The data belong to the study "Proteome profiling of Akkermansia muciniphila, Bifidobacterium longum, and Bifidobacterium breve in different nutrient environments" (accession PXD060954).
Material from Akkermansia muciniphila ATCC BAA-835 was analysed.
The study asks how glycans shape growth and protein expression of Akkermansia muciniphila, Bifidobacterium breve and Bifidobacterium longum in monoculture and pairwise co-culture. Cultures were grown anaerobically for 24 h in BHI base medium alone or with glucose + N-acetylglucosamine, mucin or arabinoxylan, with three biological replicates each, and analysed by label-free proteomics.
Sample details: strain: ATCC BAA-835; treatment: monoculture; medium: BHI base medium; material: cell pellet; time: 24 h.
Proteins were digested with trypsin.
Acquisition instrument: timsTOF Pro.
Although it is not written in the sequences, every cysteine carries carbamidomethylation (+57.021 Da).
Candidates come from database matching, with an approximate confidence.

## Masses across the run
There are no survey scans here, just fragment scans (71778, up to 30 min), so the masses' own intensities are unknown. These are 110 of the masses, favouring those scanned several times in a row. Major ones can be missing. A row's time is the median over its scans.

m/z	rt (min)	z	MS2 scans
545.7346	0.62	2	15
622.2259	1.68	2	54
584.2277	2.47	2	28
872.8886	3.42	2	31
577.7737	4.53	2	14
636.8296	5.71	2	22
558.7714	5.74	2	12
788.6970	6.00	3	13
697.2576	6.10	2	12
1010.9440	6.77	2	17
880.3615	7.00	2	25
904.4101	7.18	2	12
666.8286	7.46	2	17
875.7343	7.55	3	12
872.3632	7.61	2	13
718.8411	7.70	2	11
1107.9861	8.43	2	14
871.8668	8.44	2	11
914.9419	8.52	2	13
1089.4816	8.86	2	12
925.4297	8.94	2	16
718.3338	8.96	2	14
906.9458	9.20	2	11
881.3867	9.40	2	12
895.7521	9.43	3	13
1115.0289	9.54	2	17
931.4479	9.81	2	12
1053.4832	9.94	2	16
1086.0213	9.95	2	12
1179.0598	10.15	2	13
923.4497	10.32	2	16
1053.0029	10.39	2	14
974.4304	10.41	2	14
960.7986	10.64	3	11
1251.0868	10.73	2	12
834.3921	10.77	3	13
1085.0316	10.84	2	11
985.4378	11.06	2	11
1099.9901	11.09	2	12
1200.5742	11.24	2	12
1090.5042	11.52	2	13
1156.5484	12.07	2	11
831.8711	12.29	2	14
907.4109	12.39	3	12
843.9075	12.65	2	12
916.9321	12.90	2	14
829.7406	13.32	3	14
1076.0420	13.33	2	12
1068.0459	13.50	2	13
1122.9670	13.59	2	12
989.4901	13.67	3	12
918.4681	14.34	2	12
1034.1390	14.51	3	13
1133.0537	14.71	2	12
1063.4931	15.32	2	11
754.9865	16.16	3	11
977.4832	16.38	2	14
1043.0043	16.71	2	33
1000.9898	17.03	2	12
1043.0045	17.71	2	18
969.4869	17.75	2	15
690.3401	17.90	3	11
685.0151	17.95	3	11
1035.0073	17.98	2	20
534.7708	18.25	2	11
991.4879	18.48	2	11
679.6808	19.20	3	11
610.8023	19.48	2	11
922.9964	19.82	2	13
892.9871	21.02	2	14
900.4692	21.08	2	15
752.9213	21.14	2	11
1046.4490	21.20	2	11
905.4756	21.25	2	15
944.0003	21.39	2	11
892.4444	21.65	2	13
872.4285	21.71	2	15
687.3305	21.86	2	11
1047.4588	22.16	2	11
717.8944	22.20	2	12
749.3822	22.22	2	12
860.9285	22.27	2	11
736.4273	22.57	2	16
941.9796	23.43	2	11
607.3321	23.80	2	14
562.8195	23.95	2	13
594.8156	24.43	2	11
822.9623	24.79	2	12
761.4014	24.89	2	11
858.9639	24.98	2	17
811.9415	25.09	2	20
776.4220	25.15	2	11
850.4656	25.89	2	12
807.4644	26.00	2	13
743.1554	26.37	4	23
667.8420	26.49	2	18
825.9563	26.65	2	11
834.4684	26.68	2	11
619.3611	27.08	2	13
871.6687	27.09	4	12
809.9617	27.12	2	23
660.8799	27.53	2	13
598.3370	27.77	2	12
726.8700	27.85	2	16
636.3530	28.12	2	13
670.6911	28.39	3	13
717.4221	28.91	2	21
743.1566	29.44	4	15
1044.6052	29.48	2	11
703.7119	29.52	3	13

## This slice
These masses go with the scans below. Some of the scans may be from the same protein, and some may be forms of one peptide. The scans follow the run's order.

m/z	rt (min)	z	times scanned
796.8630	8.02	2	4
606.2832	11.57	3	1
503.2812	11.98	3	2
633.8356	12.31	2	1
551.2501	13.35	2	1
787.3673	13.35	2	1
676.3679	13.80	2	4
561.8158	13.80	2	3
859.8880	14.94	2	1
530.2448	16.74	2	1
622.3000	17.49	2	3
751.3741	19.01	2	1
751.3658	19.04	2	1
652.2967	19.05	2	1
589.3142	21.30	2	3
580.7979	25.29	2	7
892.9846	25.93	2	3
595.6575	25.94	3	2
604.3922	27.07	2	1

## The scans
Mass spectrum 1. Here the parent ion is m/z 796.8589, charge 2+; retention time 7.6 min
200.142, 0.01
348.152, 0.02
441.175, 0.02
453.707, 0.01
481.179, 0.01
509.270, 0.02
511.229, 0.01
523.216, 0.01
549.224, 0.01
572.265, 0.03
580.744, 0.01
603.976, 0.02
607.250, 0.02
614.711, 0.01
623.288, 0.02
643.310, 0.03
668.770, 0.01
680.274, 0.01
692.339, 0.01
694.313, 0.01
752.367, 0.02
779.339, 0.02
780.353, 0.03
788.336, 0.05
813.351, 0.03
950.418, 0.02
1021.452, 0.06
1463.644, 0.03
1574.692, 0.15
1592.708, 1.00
Ion assignments:
b4-H2O: 441.18
b9-H2O(2+): 453.71
y4: 509.27
y9(2+): 511.23
b5: 572.27
y11-NH3(2+): 623.29
b6: 643.31
a7: 752.37
b7: 780.35
precursor-NH3(2+): 788.34
y7: 813.35
y8: 950.42
y9: 1021.45
y13: 1463.64
precursor: 1592.71
Assignment: ESNQLAHSGCQYAK
P(correct): 90%
Could also be: none
Source protein: peptidoglycan glycosyltransferase (Amuc_0177, B2ULX7)

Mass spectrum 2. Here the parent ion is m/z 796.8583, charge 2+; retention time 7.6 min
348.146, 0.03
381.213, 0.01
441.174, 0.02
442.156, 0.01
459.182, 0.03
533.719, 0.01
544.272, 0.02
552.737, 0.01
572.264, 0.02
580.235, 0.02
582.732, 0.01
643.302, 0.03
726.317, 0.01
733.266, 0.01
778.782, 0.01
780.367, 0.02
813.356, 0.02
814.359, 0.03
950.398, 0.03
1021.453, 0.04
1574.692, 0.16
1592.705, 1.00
The same precursor as scan 1 and at about the same time. Shared peaks include scan 1's b5, b6, b7, y7, y8 and y9.
Ion assignments:
y3: 381.21
b4-H2O: 441.17
b4-NH3: 442.16
b4: 459.18
b10-H2O(2+): 533.72
a5: 544.27
b5: 572.26
b6: 643.30
y6: 726.32
b7: 780.37
y7: 813.36
y8: 950.40
y9: 1021.45
precursor: 1592.71
Assignment: ESNQLAHSGCQYAK
P(correct): 90%
Could also be: none
Source protein: peptidoglycan glycosyltransferase (Amuc_0177, B2ULX7)

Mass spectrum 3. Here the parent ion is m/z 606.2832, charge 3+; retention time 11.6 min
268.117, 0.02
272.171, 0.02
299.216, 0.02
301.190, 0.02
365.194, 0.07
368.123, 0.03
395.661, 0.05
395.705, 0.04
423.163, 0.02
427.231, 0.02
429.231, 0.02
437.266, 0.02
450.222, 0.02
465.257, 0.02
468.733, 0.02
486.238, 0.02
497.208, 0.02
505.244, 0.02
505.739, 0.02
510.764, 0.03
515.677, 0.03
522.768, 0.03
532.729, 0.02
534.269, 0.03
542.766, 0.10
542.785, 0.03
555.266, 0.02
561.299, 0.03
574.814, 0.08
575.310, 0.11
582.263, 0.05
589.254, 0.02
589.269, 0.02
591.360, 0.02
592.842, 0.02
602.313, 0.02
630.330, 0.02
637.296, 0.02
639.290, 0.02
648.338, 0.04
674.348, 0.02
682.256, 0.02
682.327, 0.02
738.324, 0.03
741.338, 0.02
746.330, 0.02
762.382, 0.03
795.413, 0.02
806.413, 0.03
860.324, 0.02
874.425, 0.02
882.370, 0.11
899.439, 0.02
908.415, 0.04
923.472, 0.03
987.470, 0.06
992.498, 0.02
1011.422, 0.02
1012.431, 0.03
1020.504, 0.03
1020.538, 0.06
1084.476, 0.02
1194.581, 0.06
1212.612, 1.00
Ion assignments:
b3: 365.19
y9-H2O(2+): 497.21
y10-H2O(2+): 532.73
y5-H2O: 589.27
b6-H2O: 630.33
b6: 648.34
y6: 738.32
b8: 806.41
y8: 882.37
b10: 992.50
y9: 1011.42
Assignment: HINVPSSAEGSMVNCSK
P(correct): 90%
Could also be: none
Source protein: HEAT repeat domain-containing protein (CXU09_04695, A0AAP8NM00)

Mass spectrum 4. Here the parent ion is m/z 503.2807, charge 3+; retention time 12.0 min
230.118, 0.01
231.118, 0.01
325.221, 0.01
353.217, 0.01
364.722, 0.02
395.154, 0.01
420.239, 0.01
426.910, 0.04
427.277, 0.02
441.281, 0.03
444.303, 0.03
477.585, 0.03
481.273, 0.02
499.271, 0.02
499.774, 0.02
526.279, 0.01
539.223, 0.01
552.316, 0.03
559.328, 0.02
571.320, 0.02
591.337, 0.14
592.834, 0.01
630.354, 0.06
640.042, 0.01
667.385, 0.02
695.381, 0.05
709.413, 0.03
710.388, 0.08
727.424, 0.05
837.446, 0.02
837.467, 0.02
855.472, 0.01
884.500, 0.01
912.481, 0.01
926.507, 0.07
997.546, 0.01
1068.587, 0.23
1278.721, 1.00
Ion assignments:
internal PLAA: 353.22
y12(3+): 426.91
y3-NH3: 427.28
y3: 444.30
y9(2+): 499.27
y9(2+) isotope: 499.77
y10-NH3(2+): 526.28
y4: 559.33
y11(2+): 591.34
y5: 630.35
y13-NH3(2+): 695.38
y6-H2O: 709.41
y6-NH3: 710.39
y6: 727.42
y7-H2O: 837.47
y7: 855.47
y8: 926.51
y9: 997.55
y10: 1068.59
y12: 1278.72
Assignment: TQPLAAAQPADLRR
P(correct): 99%
Could also be: none
Source protein: Transposase IS3/IS911 family protein (Amuc_0127, B2ULS7)

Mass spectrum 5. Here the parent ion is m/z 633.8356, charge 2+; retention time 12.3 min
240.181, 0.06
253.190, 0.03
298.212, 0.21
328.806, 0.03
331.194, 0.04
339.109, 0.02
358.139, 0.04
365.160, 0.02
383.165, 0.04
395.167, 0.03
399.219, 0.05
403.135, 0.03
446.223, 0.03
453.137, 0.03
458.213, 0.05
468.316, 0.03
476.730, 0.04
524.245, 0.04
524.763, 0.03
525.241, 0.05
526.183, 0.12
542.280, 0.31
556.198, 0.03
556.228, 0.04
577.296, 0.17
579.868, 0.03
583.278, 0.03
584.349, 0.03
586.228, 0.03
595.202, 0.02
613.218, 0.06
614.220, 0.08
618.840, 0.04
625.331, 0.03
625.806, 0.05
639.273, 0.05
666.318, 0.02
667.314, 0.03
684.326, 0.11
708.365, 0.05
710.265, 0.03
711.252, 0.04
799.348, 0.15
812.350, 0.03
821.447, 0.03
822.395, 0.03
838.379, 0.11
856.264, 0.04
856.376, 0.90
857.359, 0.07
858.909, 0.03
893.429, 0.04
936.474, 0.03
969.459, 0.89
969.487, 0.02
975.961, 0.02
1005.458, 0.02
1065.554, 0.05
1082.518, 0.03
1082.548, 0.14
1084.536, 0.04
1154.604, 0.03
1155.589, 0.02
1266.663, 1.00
Ion assignments:
b3: 298.21
y3: 331.19
y4: 446.22
b5: 468.32
y11(2+): 577.30
y5: 583.28
precursor-NH3(2+): 625.33
y6-H2O: 666.32
y6: 684.33
y7: 799.35
b8: 821.45
y8: 856.38
b9: 936.47
y9: 969.46
y10: 1082.55
precursor: 1266.66
Assignment: IAIIGDTHDSPK
P(correct): 99%
Could also be: none
Source protein: Metallophosphoesterase (Amuc_0149, B2ULU9)

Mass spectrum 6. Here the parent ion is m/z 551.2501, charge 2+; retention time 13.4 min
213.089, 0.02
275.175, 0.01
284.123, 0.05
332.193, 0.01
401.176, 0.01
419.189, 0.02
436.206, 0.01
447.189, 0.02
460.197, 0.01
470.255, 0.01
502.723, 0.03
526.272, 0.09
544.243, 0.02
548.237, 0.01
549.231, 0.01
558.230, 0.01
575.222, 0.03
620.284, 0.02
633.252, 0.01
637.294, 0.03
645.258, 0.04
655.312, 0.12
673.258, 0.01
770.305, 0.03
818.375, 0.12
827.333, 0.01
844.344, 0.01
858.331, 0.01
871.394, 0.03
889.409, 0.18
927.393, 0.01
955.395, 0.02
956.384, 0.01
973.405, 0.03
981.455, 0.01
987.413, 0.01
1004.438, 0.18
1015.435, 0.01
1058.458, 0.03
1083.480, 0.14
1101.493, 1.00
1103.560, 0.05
Ion assignments:
b2: 213.09
y2: 275.18
b3: 284.12
y3: 332.19
y7-NH3(2+): 401.18
a4: 419.19
y8-H2O(2+): 436.21
b4: 447.19
y9(2+): 502.72
y5: 526.27
b5-H2O: 558.23
b6: 633.25
y6-H2O: 637.29
y6: 655.31
b7: 770.31
y7: 818.38
b8: 827.33
y8-H2O: 871.39
y8: 889.41
a9: 927.39
b9: 955.40
y9-NH3: 987.41
y9: 1004.44
precursor: 1101.49
Assignment: PDAYEGHGQK
P(correct): 99%
Could also be: none
Source protein: Dihydroorotase (pyrC, B2UP66)

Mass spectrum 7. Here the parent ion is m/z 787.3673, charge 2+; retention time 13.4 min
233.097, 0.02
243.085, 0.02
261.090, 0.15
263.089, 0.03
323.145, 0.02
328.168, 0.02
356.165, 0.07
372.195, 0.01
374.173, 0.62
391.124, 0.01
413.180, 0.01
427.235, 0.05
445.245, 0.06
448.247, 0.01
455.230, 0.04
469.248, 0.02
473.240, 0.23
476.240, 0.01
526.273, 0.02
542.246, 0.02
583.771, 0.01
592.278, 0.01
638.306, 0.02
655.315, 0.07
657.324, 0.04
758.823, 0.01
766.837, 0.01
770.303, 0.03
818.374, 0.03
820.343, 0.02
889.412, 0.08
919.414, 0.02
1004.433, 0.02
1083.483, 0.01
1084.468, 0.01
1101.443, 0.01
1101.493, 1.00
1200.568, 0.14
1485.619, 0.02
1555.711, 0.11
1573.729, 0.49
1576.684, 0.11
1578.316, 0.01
Against scan 6, the neutral mass is about 472.23 Da heavier. Recurring here: that scan's y5, y6, y7, y8 and y9. Shifted by that mass: that scan's b4 to 919.41 (b8 here).
Ion assignments:
a2: 233.10
b2: 261.09
internal HGQ: 323.15
b3-H2O: 356.17
b3: 374.17
a4: 445.25
b4-H2O: 455.23
y4: 469.25
b4: 473.24
y5: 526.27
y10-H2O(2+): 542.25
y11-NH3(2+): 592.28
y6: 655.32
y12(2+): 657.32
y7: 818.37
y8: 889.41
b8: 919.41
y9: 1004.43
y10-H2O: 1083.48
y10-NH3: 1084.47
y10: 1101.49
y11: 1200.57
precursor: 1573.73
Assignment: EMLVPDAYEGHGQK
P(correct): 99%
Could also be: none
Source protein: Dihydroorotase (pyrC, B2UP66)

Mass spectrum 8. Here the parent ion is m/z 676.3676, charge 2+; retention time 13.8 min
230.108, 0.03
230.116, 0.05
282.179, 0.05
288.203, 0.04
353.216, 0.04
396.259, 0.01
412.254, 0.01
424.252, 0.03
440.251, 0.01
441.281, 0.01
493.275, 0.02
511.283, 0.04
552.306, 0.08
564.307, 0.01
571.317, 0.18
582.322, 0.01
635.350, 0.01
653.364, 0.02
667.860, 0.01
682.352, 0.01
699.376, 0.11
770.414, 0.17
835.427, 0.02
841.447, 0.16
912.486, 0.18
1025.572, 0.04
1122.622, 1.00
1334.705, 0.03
Relative to scan 4, this peptide measures about 156.10 Da lighter. Moved by the same mass: scan 4's y3 to 288.20 (y2 here), y6 to 571.32 (y5 here), y7 to 699.38 (y6 here), y8 to 770.41 (y7 here), y9 to 841.45 (y8 here).
Ion assignments:
b2: 230.12
internal PLA: 282.18
y2: 288.20
internal PLAA: 353.22
a4: 412.25
internal PLAAA: 424.25
b4: 440.25
b5-H2O: 493.28
b5: 511.28
b6-H2O: 564.31
y5: 571.32
b6: 582.32
b7-H2O: 635.35
b7: 653.36
precursor-NH3(2+): 667.86
y6-NH3: 682.35
y6: 699.38
y7: 770.41
y8: 841.45
y9: 912.49
y10: 1025.57
y11: 1122.62
Assignment: TQPLAAAQPADLR
P(correct): 99%
Could also be: none
Source protein: Transposase IS3/IS911 family protein (Amuc_0127, B2ULS7)

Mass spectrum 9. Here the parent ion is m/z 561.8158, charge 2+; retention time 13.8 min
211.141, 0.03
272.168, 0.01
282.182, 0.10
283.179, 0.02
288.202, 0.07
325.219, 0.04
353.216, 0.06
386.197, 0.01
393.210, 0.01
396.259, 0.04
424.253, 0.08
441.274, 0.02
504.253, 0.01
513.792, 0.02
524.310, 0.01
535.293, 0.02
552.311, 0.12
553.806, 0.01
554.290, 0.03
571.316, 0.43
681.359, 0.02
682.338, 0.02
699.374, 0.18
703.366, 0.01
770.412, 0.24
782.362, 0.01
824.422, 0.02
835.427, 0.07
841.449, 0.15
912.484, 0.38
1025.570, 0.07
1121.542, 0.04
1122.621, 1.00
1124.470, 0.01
Relative to scan 8, the neutral mass is about 229.10 Da lighter. Shared peaks include that scan's y2, y5, y6, y7, y8, y9 and y10. Shifted by that mass: that scan's b4 to 211.14 (b2 here), b5 to 282.18 (b3 here), b6 to 353.22 (b4 here), b7 to 424.25 (b5 here).
Ion assignments:
b2: 211.14
b3: 282.18
y2: 288.20
a4: 325.22
b4: 353.22
y3-NH3: 386.20
a5: 396.26
b5: 424.25
b6: 552.31
y5-NH3: 554.29
y5: 571.32
y6-H2O: 681.36
y6: 699.37
y7: 770.41
y8-NH3: 824.42
b9: 835.43
y8: 841.45
y9: 912.48
y10: 1025.57
precursor: 1122.62
Assignment: PLAAAQPADLR
P(correct): 99%
Could also be: none
Source protein: Transposase IS3/IS911 family protein (Amuc_0127, B2ULS7)

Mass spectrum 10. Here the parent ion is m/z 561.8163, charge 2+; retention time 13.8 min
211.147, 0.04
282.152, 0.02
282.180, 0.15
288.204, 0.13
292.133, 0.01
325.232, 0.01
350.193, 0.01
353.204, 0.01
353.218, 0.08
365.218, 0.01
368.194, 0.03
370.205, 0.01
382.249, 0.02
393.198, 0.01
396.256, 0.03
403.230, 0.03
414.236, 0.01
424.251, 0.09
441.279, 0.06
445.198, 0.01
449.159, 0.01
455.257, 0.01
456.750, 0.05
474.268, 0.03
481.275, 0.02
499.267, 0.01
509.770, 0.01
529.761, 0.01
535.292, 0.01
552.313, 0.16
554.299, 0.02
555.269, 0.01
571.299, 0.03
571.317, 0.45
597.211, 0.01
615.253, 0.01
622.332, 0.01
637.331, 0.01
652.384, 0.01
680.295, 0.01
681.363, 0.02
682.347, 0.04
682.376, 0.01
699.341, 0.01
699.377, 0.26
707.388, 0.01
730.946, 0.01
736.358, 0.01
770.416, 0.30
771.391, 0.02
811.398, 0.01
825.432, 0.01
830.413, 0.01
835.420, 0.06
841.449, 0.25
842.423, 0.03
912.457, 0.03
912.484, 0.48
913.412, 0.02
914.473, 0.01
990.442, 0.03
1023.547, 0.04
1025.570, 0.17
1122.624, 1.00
Same precursor as scan 9 and at about the same time. Recurring here: that scan's b9, y2, y5, y6, y7, y8, y9 and y10.
Ion assignments:
b2: 211.15
b3: 282.18
y2: 288.20
y6(2+): 350.19
b4: 353.22
internal AAQP: 368.19
y3: 403.23
b5: 424.25
y9(2+): 456.75
y4: 474.27
b6-NH3: 535.29
b6: 552.31
y5-NH3: 554.30
y5: 571.32
y6-H2O: 681.36
y6-NH3: 682.35
y6: 699.38
y7: 770.42
b9: 835.42
y8: 841.45
y9: 912.48
y10: 1025.57
precursor: 1122.62
Assignment: PLAAAQPADLR
P(correct): 99%
Could also be: none
Source protein: Transposase IS3/IS911 family protein (Amuc_0127, B2ULS7)

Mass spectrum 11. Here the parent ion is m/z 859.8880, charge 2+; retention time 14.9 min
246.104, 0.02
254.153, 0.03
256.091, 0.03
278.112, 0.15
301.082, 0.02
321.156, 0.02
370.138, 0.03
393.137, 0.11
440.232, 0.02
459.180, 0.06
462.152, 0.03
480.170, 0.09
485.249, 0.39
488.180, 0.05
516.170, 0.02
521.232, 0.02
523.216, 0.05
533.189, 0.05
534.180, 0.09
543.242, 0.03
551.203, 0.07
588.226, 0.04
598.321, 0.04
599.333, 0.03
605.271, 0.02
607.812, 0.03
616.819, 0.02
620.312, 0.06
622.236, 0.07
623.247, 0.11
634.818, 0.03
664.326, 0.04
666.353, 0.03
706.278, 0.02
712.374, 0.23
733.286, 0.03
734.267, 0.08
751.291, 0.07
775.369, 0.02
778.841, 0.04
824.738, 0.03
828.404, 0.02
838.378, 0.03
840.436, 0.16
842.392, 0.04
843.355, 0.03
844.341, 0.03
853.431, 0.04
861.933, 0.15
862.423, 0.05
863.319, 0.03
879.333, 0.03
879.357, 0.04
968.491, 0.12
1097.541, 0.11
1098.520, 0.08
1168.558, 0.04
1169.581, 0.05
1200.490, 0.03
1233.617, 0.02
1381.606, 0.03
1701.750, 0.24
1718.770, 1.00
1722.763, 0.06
Ion assignments:
b2: 278.11
y2-NH3: 321.16
b3: 393.14
b4: 480.17
y3: 485.25
a5: 523.22
b5-H2O: 533.19
b5-NH3: 534.18
b5: 551.20
y10(2+): 620.31
b6: 622.24
y5: 712.37
b7-H2O: 733.29
b7-NH3: 734.27
b7: 751.29
y6: 840.44
b8: 879.36
y7: 968.49
y8: 1097.54
y9: 1168.56
b12: 1381.61
precursor: 1718.77
Assignment: YNDSAAEQQNIFYR
P(correct): 99%
Could also be: none
Source protein: Metallophosphoesterase (Amuc_0149, B2ULU9)

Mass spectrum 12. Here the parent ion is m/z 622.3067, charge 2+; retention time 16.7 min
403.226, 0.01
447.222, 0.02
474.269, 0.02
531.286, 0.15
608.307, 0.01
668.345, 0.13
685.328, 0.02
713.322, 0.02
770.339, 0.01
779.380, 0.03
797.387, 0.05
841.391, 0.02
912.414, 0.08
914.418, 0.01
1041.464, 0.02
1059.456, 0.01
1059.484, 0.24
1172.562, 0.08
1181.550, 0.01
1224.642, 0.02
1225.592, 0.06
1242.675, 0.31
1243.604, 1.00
Ion assignments:
y3: 403.23
b4: 447.22
y4: 474.27
y5: 531.29
y6: 668.35
a6: 685.33
b6: 713.32
b7: 770.34
y7-H2O: 779.38
y7: 797.39
y8: 912.41
y9-H2O: 1041.46
y9: 1059.48
y10: 1172.56
precursor: 1243.60
Assignment: ALFDEHGALDR
P(correct): 99%
Could also be: none
Source protein: Dihydroorotase (pyrC, B2UP66)

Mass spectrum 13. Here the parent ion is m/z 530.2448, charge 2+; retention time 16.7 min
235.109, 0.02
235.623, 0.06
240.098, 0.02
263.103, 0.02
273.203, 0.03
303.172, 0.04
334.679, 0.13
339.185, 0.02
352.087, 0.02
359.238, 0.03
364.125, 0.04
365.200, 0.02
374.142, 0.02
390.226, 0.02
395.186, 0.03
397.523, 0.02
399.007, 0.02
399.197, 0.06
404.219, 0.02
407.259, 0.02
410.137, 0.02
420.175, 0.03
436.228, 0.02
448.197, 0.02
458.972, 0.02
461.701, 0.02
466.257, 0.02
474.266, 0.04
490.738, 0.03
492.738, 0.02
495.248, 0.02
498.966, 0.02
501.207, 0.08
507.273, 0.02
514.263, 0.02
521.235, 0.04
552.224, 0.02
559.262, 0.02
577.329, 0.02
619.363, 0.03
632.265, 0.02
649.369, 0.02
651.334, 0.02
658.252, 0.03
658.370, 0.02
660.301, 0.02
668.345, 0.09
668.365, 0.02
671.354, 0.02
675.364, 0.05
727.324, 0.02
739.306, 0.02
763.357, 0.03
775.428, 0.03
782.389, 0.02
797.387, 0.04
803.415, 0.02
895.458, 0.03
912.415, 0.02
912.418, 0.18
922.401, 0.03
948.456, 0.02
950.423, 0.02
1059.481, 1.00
Against scan 12, this peptide measures about 184.12 Da lighter. The peaks in common include scan 12's y4, y6, y7 and y8. Moved by the same mass: that scan's b4 to 263.10 (b2 here).
Ion assignments:
a2: 235.11
b2: 263.10
y6(2+): 334.68
y7(2+): 399.20
y8-NH3(2+): 448.20
y4: 474.27
y5-NH3: 514.26
precursor-H2O(2+): 521.24
y6: 668.35
y7: 797.39
y8: 912.42
precursor: 1059.48
Assignment: FDEHGALDR
P(correct): 95%
Could also be: none
Source protein: Dihydroorotase (pyrC, B2UP66)

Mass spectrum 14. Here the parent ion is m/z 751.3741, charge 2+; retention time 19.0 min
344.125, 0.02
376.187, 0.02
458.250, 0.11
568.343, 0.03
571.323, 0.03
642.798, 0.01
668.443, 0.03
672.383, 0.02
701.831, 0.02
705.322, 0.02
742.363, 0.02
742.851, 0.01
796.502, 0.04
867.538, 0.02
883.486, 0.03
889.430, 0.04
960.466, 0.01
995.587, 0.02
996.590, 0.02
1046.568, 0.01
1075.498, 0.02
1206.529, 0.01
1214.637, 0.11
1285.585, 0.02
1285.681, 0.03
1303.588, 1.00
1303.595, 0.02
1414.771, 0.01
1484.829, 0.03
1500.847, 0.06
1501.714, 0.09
Ion assignments:
y3: 458.25
y5: 672.38
y12(2+): 701.83
precursor-H2O(2+): 742.36
precursor-NH3(2+): 742.85
y7: 889.43
y8: 960.47
y9: 1075.50
y10: 1206.53
y11-H2O: 1285.59
y11: 1303.60
Assignment: VVPMDAGCTIPWR
P(correct): 90%
Could also be: none
Source protein: Dihydroorotase (pyrC, B2UP66)
Likely also present: FVEEQAGAPILLGR, charge 2, m/z 750.41; its peaks: b3 376.19, y6 668.44, y8 796.50, y9 867.54

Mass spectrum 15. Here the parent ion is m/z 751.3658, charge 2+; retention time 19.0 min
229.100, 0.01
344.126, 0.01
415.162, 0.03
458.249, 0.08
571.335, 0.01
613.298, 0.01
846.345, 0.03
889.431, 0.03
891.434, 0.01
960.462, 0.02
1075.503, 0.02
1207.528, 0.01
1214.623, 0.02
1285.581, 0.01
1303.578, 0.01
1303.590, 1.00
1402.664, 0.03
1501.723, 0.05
The same precursor as scan 14 and at about the same time. Shared peaks include that scan's y3, y7, y8, y9 and y11.
Ion assignments:
internal PM: 229.10
internal PMD: 344.13
internal PMDA: 415.16
y3: 458.25
y4: 571.34
b6: 613.30
y7: 889.43
y8: 960.46
y9: 1075.50
y11-H2O: 1285.58
y11: 1303.59
y12: 1402.66
precursor: 1501.72
Assignment: VVPMDAGCTIPWR
P(correct): 99%
Could also be: none
Source protein: Dihydroorotase (pyrC, B2UP66)

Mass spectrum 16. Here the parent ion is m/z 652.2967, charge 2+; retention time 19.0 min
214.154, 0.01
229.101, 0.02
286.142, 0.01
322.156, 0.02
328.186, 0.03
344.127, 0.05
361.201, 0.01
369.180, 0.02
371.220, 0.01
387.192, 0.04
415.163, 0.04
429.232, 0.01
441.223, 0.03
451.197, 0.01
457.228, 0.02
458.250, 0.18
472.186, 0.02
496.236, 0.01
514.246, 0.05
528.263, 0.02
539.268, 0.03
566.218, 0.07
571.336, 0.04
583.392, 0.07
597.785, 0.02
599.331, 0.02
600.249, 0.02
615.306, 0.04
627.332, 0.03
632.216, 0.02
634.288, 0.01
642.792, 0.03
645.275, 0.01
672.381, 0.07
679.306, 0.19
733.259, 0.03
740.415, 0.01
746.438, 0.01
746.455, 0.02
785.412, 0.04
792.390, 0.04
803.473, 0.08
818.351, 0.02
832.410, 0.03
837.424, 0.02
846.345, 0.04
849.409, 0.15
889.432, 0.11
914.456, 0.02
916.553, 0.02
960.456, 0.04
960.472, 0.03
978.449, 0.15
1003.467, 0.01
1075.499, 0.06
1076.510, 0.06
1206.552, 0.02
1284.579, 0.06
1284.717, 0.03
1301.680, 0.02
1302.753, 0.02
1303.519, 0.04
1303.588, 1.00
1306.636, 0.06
Compared with scan 15, this peptide measures about 198.14 Da lighter. Shared peaks include scan 15's y3, y4, y7, y8 and y9. Shifted by that mass: scan 15's b6 to 415.16 (b4 here).
Ion assignments:
b2: 229.10
y5-NH3(2+): 328.19
b3: 344.13
y2: 361.20
b4: 415.16
y3-NH3: 441.22
y3: 458.25
b5: 472.19
y4: 571.34
b6: 632.22
y5: 672.38
b7: 733.26
a8: 818.35
y6: 832.41
b8: 846.35
y7: 889.43
y8: 960.47
y9: 1075.50
y9 isotope: 1076.51
precursor: 1303.59
Assignment: PMDAGCTIPWR
P(correct): 99%
Could also be: none
Source protein: Dihydroorotase (pyrC, B2UP66)

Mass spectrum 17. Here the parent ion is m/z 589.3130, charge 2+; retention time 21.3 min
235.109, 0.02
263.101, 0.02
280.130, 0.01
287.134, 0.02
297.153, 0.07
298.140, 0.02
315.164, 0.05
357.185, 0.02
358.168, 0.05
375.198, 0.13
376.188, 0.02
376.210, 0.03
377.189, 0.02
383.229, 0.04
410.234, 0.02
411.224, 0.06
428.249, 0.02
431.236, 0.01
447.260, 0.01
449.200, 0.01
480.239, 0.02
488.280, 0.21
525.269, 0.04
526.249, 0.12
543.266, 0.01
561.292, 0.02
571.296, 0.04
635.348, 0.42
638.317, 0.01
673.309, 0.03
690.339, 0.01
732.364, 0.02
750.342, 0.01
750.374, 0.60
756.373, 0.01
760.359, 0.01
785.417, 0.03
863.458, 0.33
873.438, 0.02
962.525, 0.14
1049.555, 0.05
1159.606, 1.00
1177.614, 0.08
Ion assignments:
internal DF-CO: 235.11
internal DF: 263.10
y2-NH3: 287.13
b3-H2O: 297.15
b3-NH3: 298.14
b3: 315.16
y3-H2O: 357.19
y3-NH3: 358.17
y3: 375.20
b4-H2O: 410.23
b4-NH3: 411.22
b4: 428.25
y4: 488.28
b5-H2O: 525.27
b5-NH3: 526.25
y5: 635.35
b6-NH3: 673.31
b6: 690.34
y6-H2O: 732.36
y6: 750.37
b7-H2O: 785.42
y7: 863.46
y8: 962.53
y9: 1049.56
precursor: 1177.61
Assignment: QSVLDFIAER
P(correct): 99%
Could also be: none
Source protein: Transposase IS3/IS911 family protein (Amuc_0127, B2ULS7)

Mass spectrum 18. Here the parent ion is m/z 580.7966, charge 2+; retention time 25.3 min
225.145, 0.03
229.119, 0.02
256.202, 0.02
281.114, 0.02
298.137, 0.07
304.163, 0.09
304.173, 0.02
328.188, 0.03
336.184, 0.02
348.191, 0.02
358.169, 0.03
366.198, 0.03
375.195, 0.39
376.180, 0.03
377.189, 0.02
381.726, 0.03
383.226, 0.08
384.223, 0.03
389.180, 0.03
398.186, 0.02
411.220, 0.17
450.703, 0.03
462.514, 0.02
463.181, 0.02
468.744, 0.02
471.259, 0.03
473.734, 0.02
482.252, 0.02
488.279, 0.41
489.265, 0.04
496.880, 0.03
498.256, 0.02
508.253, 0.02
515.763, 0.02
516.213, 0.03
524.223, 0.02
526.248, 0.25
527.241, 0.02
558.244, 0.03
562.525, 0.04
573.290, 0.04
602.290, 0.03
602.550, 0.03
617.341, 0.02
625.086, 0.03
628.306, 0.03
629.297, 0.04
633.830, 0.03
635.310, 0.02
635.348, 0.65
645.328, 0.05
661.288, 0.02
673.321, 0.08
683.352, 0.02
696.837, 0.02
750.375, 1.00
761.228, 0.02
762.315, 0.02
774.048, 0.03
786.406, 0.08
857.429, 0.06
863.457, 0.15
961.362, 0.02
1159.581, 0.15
Against scan 17, the neutral mass is about 17.03 Da lighter. The peaks in common include scan 17's y3, y4, y5, y6 and y7. Shifted by that mass: that scan's b3 to 298.14, b4 to 411.22, b6 to 673.32.
Ion assignments:
internal LD: 229.12
b3-NH3: 281.11
b3: 298.14
y2: 304.16
y3-NH3: 358.17
y3: 375.20
a4: 383.23
b4: 411.22
y4-NH3: 471.26
y4: 488.28
internal LDFI: 489.27
a5: 498.26
b5: 526.25
y5-H2O: 617.34
y5: 635.35
b6: 673.32
y6: 750.38
b7: 786.41
b8: 857.43
y7: 863.46
Assignment: (pyro)-QSVLDFIAER
P(correct): 99%
Could also be: none
Source protein: Transposase IS3/IS911 family protein (Amuc_0127, B2ULS7)

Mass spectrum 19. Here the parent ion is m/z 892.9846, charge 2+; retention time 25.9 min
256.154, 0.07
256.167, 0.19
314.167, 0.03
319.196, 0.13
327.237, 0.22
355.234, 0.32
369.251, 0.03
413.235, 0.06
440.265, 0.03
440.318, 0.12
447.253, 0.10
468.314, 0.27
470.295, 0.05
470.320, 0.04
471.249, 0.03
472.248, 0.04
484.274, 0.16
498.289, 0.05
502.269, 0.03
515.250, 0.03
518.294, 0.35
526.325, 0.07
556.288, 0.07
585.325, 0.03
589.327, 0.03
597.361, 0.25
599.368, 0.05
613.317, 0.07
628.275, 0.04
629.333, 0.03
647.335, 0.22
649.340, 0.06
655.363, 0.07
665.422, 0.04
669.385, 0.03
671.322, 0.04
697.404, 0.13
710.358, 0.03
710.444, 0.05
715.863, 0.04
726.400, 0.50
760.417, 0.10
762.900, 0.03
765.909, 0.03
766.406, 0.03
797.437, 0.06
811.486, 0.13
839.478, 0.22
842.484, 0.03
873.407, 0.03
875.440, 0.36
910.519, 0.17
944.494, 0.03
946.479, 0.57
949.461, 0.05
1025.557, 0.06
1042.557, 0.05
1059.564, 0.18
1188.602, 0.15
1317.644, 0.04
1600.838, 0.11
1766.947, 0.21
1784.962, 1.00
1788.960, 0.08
Ion assignments:
b3: 256.17
internal EIA: 314.17
y3: 319.20
a4: 327.24
b4: 355.23
internal AVLE: 413.24
y4: 447.25
b5: 468.31
y5: 518.29
b6: 597.36
y6-H2O: 629.33
y6: 647.34
y13(2+): 715.86
b7: 726.40
y7: 760.42
a8: 811.49
b8: 839.48
y8: 875.44
b9: 910.52
y9: 946.48
b10: 1025.56
y10-NH3: 1042.56
y10: 1059.56
y11: 1188.60
y12: 1317.64
y15: 1600.84
precursor: 1784.96
Assignment: LAAVLEEIADLEAQTAK
P(correct): 99%
Could also be: none
Source protein: Transposase IS3/IS911 family protein (Amuc_0127, B2ULS7)

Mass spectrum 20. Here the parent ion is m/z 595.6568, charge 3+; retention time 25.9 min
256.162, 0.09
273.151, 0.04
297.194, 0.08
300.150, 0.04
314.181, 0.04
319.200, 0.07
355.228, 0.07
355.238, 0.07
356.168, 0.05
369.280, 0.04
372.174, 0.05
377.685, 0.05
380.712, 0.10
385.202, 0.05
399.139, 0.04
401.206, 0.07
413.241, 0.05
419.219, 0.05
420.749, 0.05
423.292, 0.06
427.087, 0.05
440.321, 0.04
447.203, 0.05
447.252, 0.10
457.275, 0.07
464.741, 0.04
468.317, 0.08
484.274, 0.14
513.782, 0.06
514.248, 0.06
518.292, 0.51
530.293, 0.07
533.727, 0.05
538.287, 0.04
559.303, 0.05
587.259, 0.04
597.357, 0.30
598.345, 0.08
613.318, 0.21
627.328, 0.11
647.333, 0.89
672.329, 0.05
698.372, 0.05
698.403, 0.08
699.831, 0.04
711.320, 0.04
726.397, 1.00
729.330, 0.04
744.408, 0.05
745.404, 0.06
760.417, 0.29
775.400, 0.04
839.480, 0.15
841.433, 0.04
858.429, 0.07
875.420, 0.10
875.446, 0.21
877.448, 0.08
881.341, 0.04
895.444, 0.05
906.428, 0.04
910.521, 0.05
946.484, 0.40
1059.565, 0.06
Same neutral mass as scan 19, in a different charge state and at about the same time. Recurring here: scan 19's y3, y4, y5, y6, y7, y8, y9 and y10.
Ion assignments:
b3: 256.16
y3: 319.20
b4: 355.24
internal LEE: 372.17
y7(2+): 380.71
internal AVLE: 413.24
a5: 440.32
y4: 447.25
y9-H2O(2+): 464.74
b5: 468.32
y5: 518.29
y10(2+): 530.29
b6: 597.36
y6: 647.33
a7: 698.40
b7: 726.40
y7: 760.42
b8: 839.48
y8-NH3: 858.43
y8: 875.45
b9: 910.52
y9: 946.48
y10: 1059.57
Assignment: LAAVLEEIADLEAQTAK
P(correct): 99%
Could also be: none
Source protein: Transposase IS3/IS911 family protein (Amuc_0127, B2ULS7)

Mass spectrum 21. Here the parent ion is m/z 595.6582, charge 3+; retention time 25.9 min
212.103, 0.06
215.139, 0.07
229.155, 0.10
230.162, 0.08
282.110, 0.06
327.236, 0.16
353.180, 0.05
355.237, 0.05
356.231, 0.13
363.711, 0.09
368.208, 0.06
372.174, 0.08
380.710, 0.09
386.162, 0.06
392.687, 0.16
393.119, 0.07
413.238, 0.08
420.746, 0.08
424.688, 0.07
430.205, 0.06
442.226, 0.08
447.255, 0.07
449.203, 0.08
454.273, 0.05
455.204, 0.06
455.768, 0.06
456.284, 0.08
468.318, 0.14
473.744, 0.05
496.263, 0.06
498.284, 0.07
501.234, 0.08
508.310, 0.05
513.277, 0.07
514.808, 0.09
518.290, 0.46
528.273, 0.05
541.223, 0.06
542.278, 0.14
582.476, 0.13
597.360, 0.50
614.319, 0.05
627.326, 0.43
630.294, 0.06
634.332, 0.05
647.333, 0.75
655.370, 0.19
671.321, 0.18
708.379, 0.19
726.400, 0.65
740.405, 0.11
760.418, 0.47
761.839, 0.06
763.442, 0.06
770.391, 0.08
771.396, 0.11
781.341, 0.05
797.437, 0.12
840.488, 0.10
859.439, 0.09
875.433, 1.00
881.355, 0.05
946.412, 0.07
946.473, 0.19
Same neutral mass as scan 19, in a different charge state and at about the same time. The peaks in common include that scan's b6, b7, y4, y5, y6, y7, y8 and y9.
Ion assignments:
a4: 327.24
b4: 355.24
internal LEE: 372.17
y7(2+): 380.71
internal AVLE: 413.24
internal LEAQ: 442.23
y4: 447.26
b5: 468.32
y9(2+): 473.74
y5: 518.29
b6: 597.36
y6: 647.33
b7-H2O: 708.38
b7: 726.40
y7: 760.42
y8: 875.43
y9: 946.47
Assignment: LAAVLEEIADLEAQTAK
P(correct): 99%
Could also be: none
Source protein: Transposase IS3/IS911 family protein (Amuc_0127, B2ULS7)

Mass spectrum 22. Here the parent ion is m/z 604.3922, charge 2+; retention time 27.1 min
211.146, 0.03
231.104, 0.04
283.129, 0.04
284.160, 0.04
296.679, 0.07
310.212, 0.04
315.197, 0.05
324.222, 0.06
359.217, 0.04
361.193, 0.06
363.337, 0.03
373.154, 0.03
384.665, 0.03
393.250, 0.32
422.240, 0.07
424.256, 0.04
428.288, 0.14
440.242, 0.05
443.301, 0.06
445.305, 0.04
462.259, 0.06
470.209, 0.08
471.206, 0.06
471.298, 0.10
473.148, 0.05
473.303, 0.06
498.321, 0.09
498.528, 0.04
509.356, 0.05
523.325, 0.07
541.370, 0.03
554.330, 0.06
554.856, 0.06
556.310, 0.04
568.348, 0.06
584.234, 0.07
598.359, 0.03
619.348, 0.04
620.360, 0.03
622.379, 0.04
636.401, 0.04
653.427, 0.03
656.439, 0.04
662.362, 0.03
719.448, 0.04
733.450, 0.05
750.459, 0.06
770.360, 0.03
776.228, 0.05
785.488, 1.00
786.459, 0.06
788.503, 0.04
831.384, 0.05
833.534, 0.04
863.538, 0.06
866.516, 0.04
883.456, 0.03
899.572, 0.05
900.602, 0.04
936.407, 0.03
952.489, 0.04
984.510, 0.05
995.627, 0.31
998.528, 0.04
Ion assignments:
internal LP: 211.15
b3: 310.21
y3: 315.20
y7(2+): 393.25
y4: 428.29
internal IPFL: 471.30
y9(2+): 498.32
y5: 541.37
y10(2+): 554.86
internal PIPFL: 568.35
y7: 785.49
y9: 995.63
Assignment: VLPIPFLLPAK
P(correct): 99%
Could also be: none
Source protein: Metallophosphoesterase (Amuc_0149, B2ULU9)

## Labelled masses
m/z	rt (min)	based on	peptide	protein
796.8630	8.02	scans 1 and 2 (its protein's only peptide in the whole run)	ESNQLAHSGCQYAK	peptidoglycan glycosyltransferase (B2ULX7) (rests on one peptide)
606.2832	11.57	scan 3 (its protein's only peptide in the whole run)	HINVPSSAEGSMVNCSK	HEAT repeat domain-containing protein (A0AAP8NM00) (rests on one peptide)
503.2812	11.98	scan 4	TQPLAAAQPADLRR	Transposase IS3/IS911 family protein (B2ULS7)
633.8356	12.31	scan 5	IAIIGDTHDSPK	Metallophosphoesterase (B2ULU9)
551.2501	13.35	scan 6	PDAYEGHGQK	pyrC
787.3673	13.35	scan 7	EMLVPDAYEGHGQK	pyrC
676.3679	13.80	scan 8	TQPLAAAQPADLR	Transposase IS3/IS911 family protein (B2ULS7)
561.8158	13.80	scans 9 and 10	PLAAAQPADLR	Transposase IS3/IS911 family protein (B2ULS7)
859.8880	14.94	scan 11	YNDSAAEQQNIFYR	Metallophosphoesterase (B2ULU9)
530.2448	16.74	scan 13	FDEHGALDR	pyrC
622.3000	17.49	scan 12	ALFDEHGALDR	pyrC
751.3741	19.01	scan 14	VVPMDAGCTIPWR	pyrC
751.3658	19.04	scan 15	VVPMDAGCTIPWR	pyrC
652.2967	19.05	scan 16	PMDAGCTIPWR	pyrC
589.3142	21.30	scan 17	QSVLDFIAER	Transposase IS3/IS911 family protein (B2ULS7)
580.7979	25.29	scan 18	(pyro)-QSVLDFIAER	Transposase IS3/IS911 family protein (B2ULS7)
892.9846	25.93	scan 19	LAAVLEEIADLEAQTAK	Transposase IS3/IS911 family protein (B2ULS7)
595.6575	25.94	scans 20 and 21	LAAVLEEIADLEAQTAK	Transposase IS3/IS911 family protein (B2ULS7)
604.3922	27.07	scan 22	VLPIPFLLPAK	Metallophosphoesterase (B2ULU9)

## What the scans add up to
- Scans 4, 8, 9, 10, 17, 18, 19, 20 and 21: 5 peptides of Transposase IS3/IS911 family protein (Amuc_0127, B2ULS7). These scans cover residues 19-28 and 76-106 of its 126 residues.
- Scans 5, 11 and 22: 3 peptides of Metallophosphoesterase (Amuc_0149, B2ULU9). These scans cover residues 25-36, 202-215 and 259-269 of its 327 residues.
- Scans 6, 7, 12, 13, 14, 15 and 16: 6 peptides of Dihydroorotase (pyrC, B2UP66). These scans cover residues 267-277 and 305-331 of its 333 residues.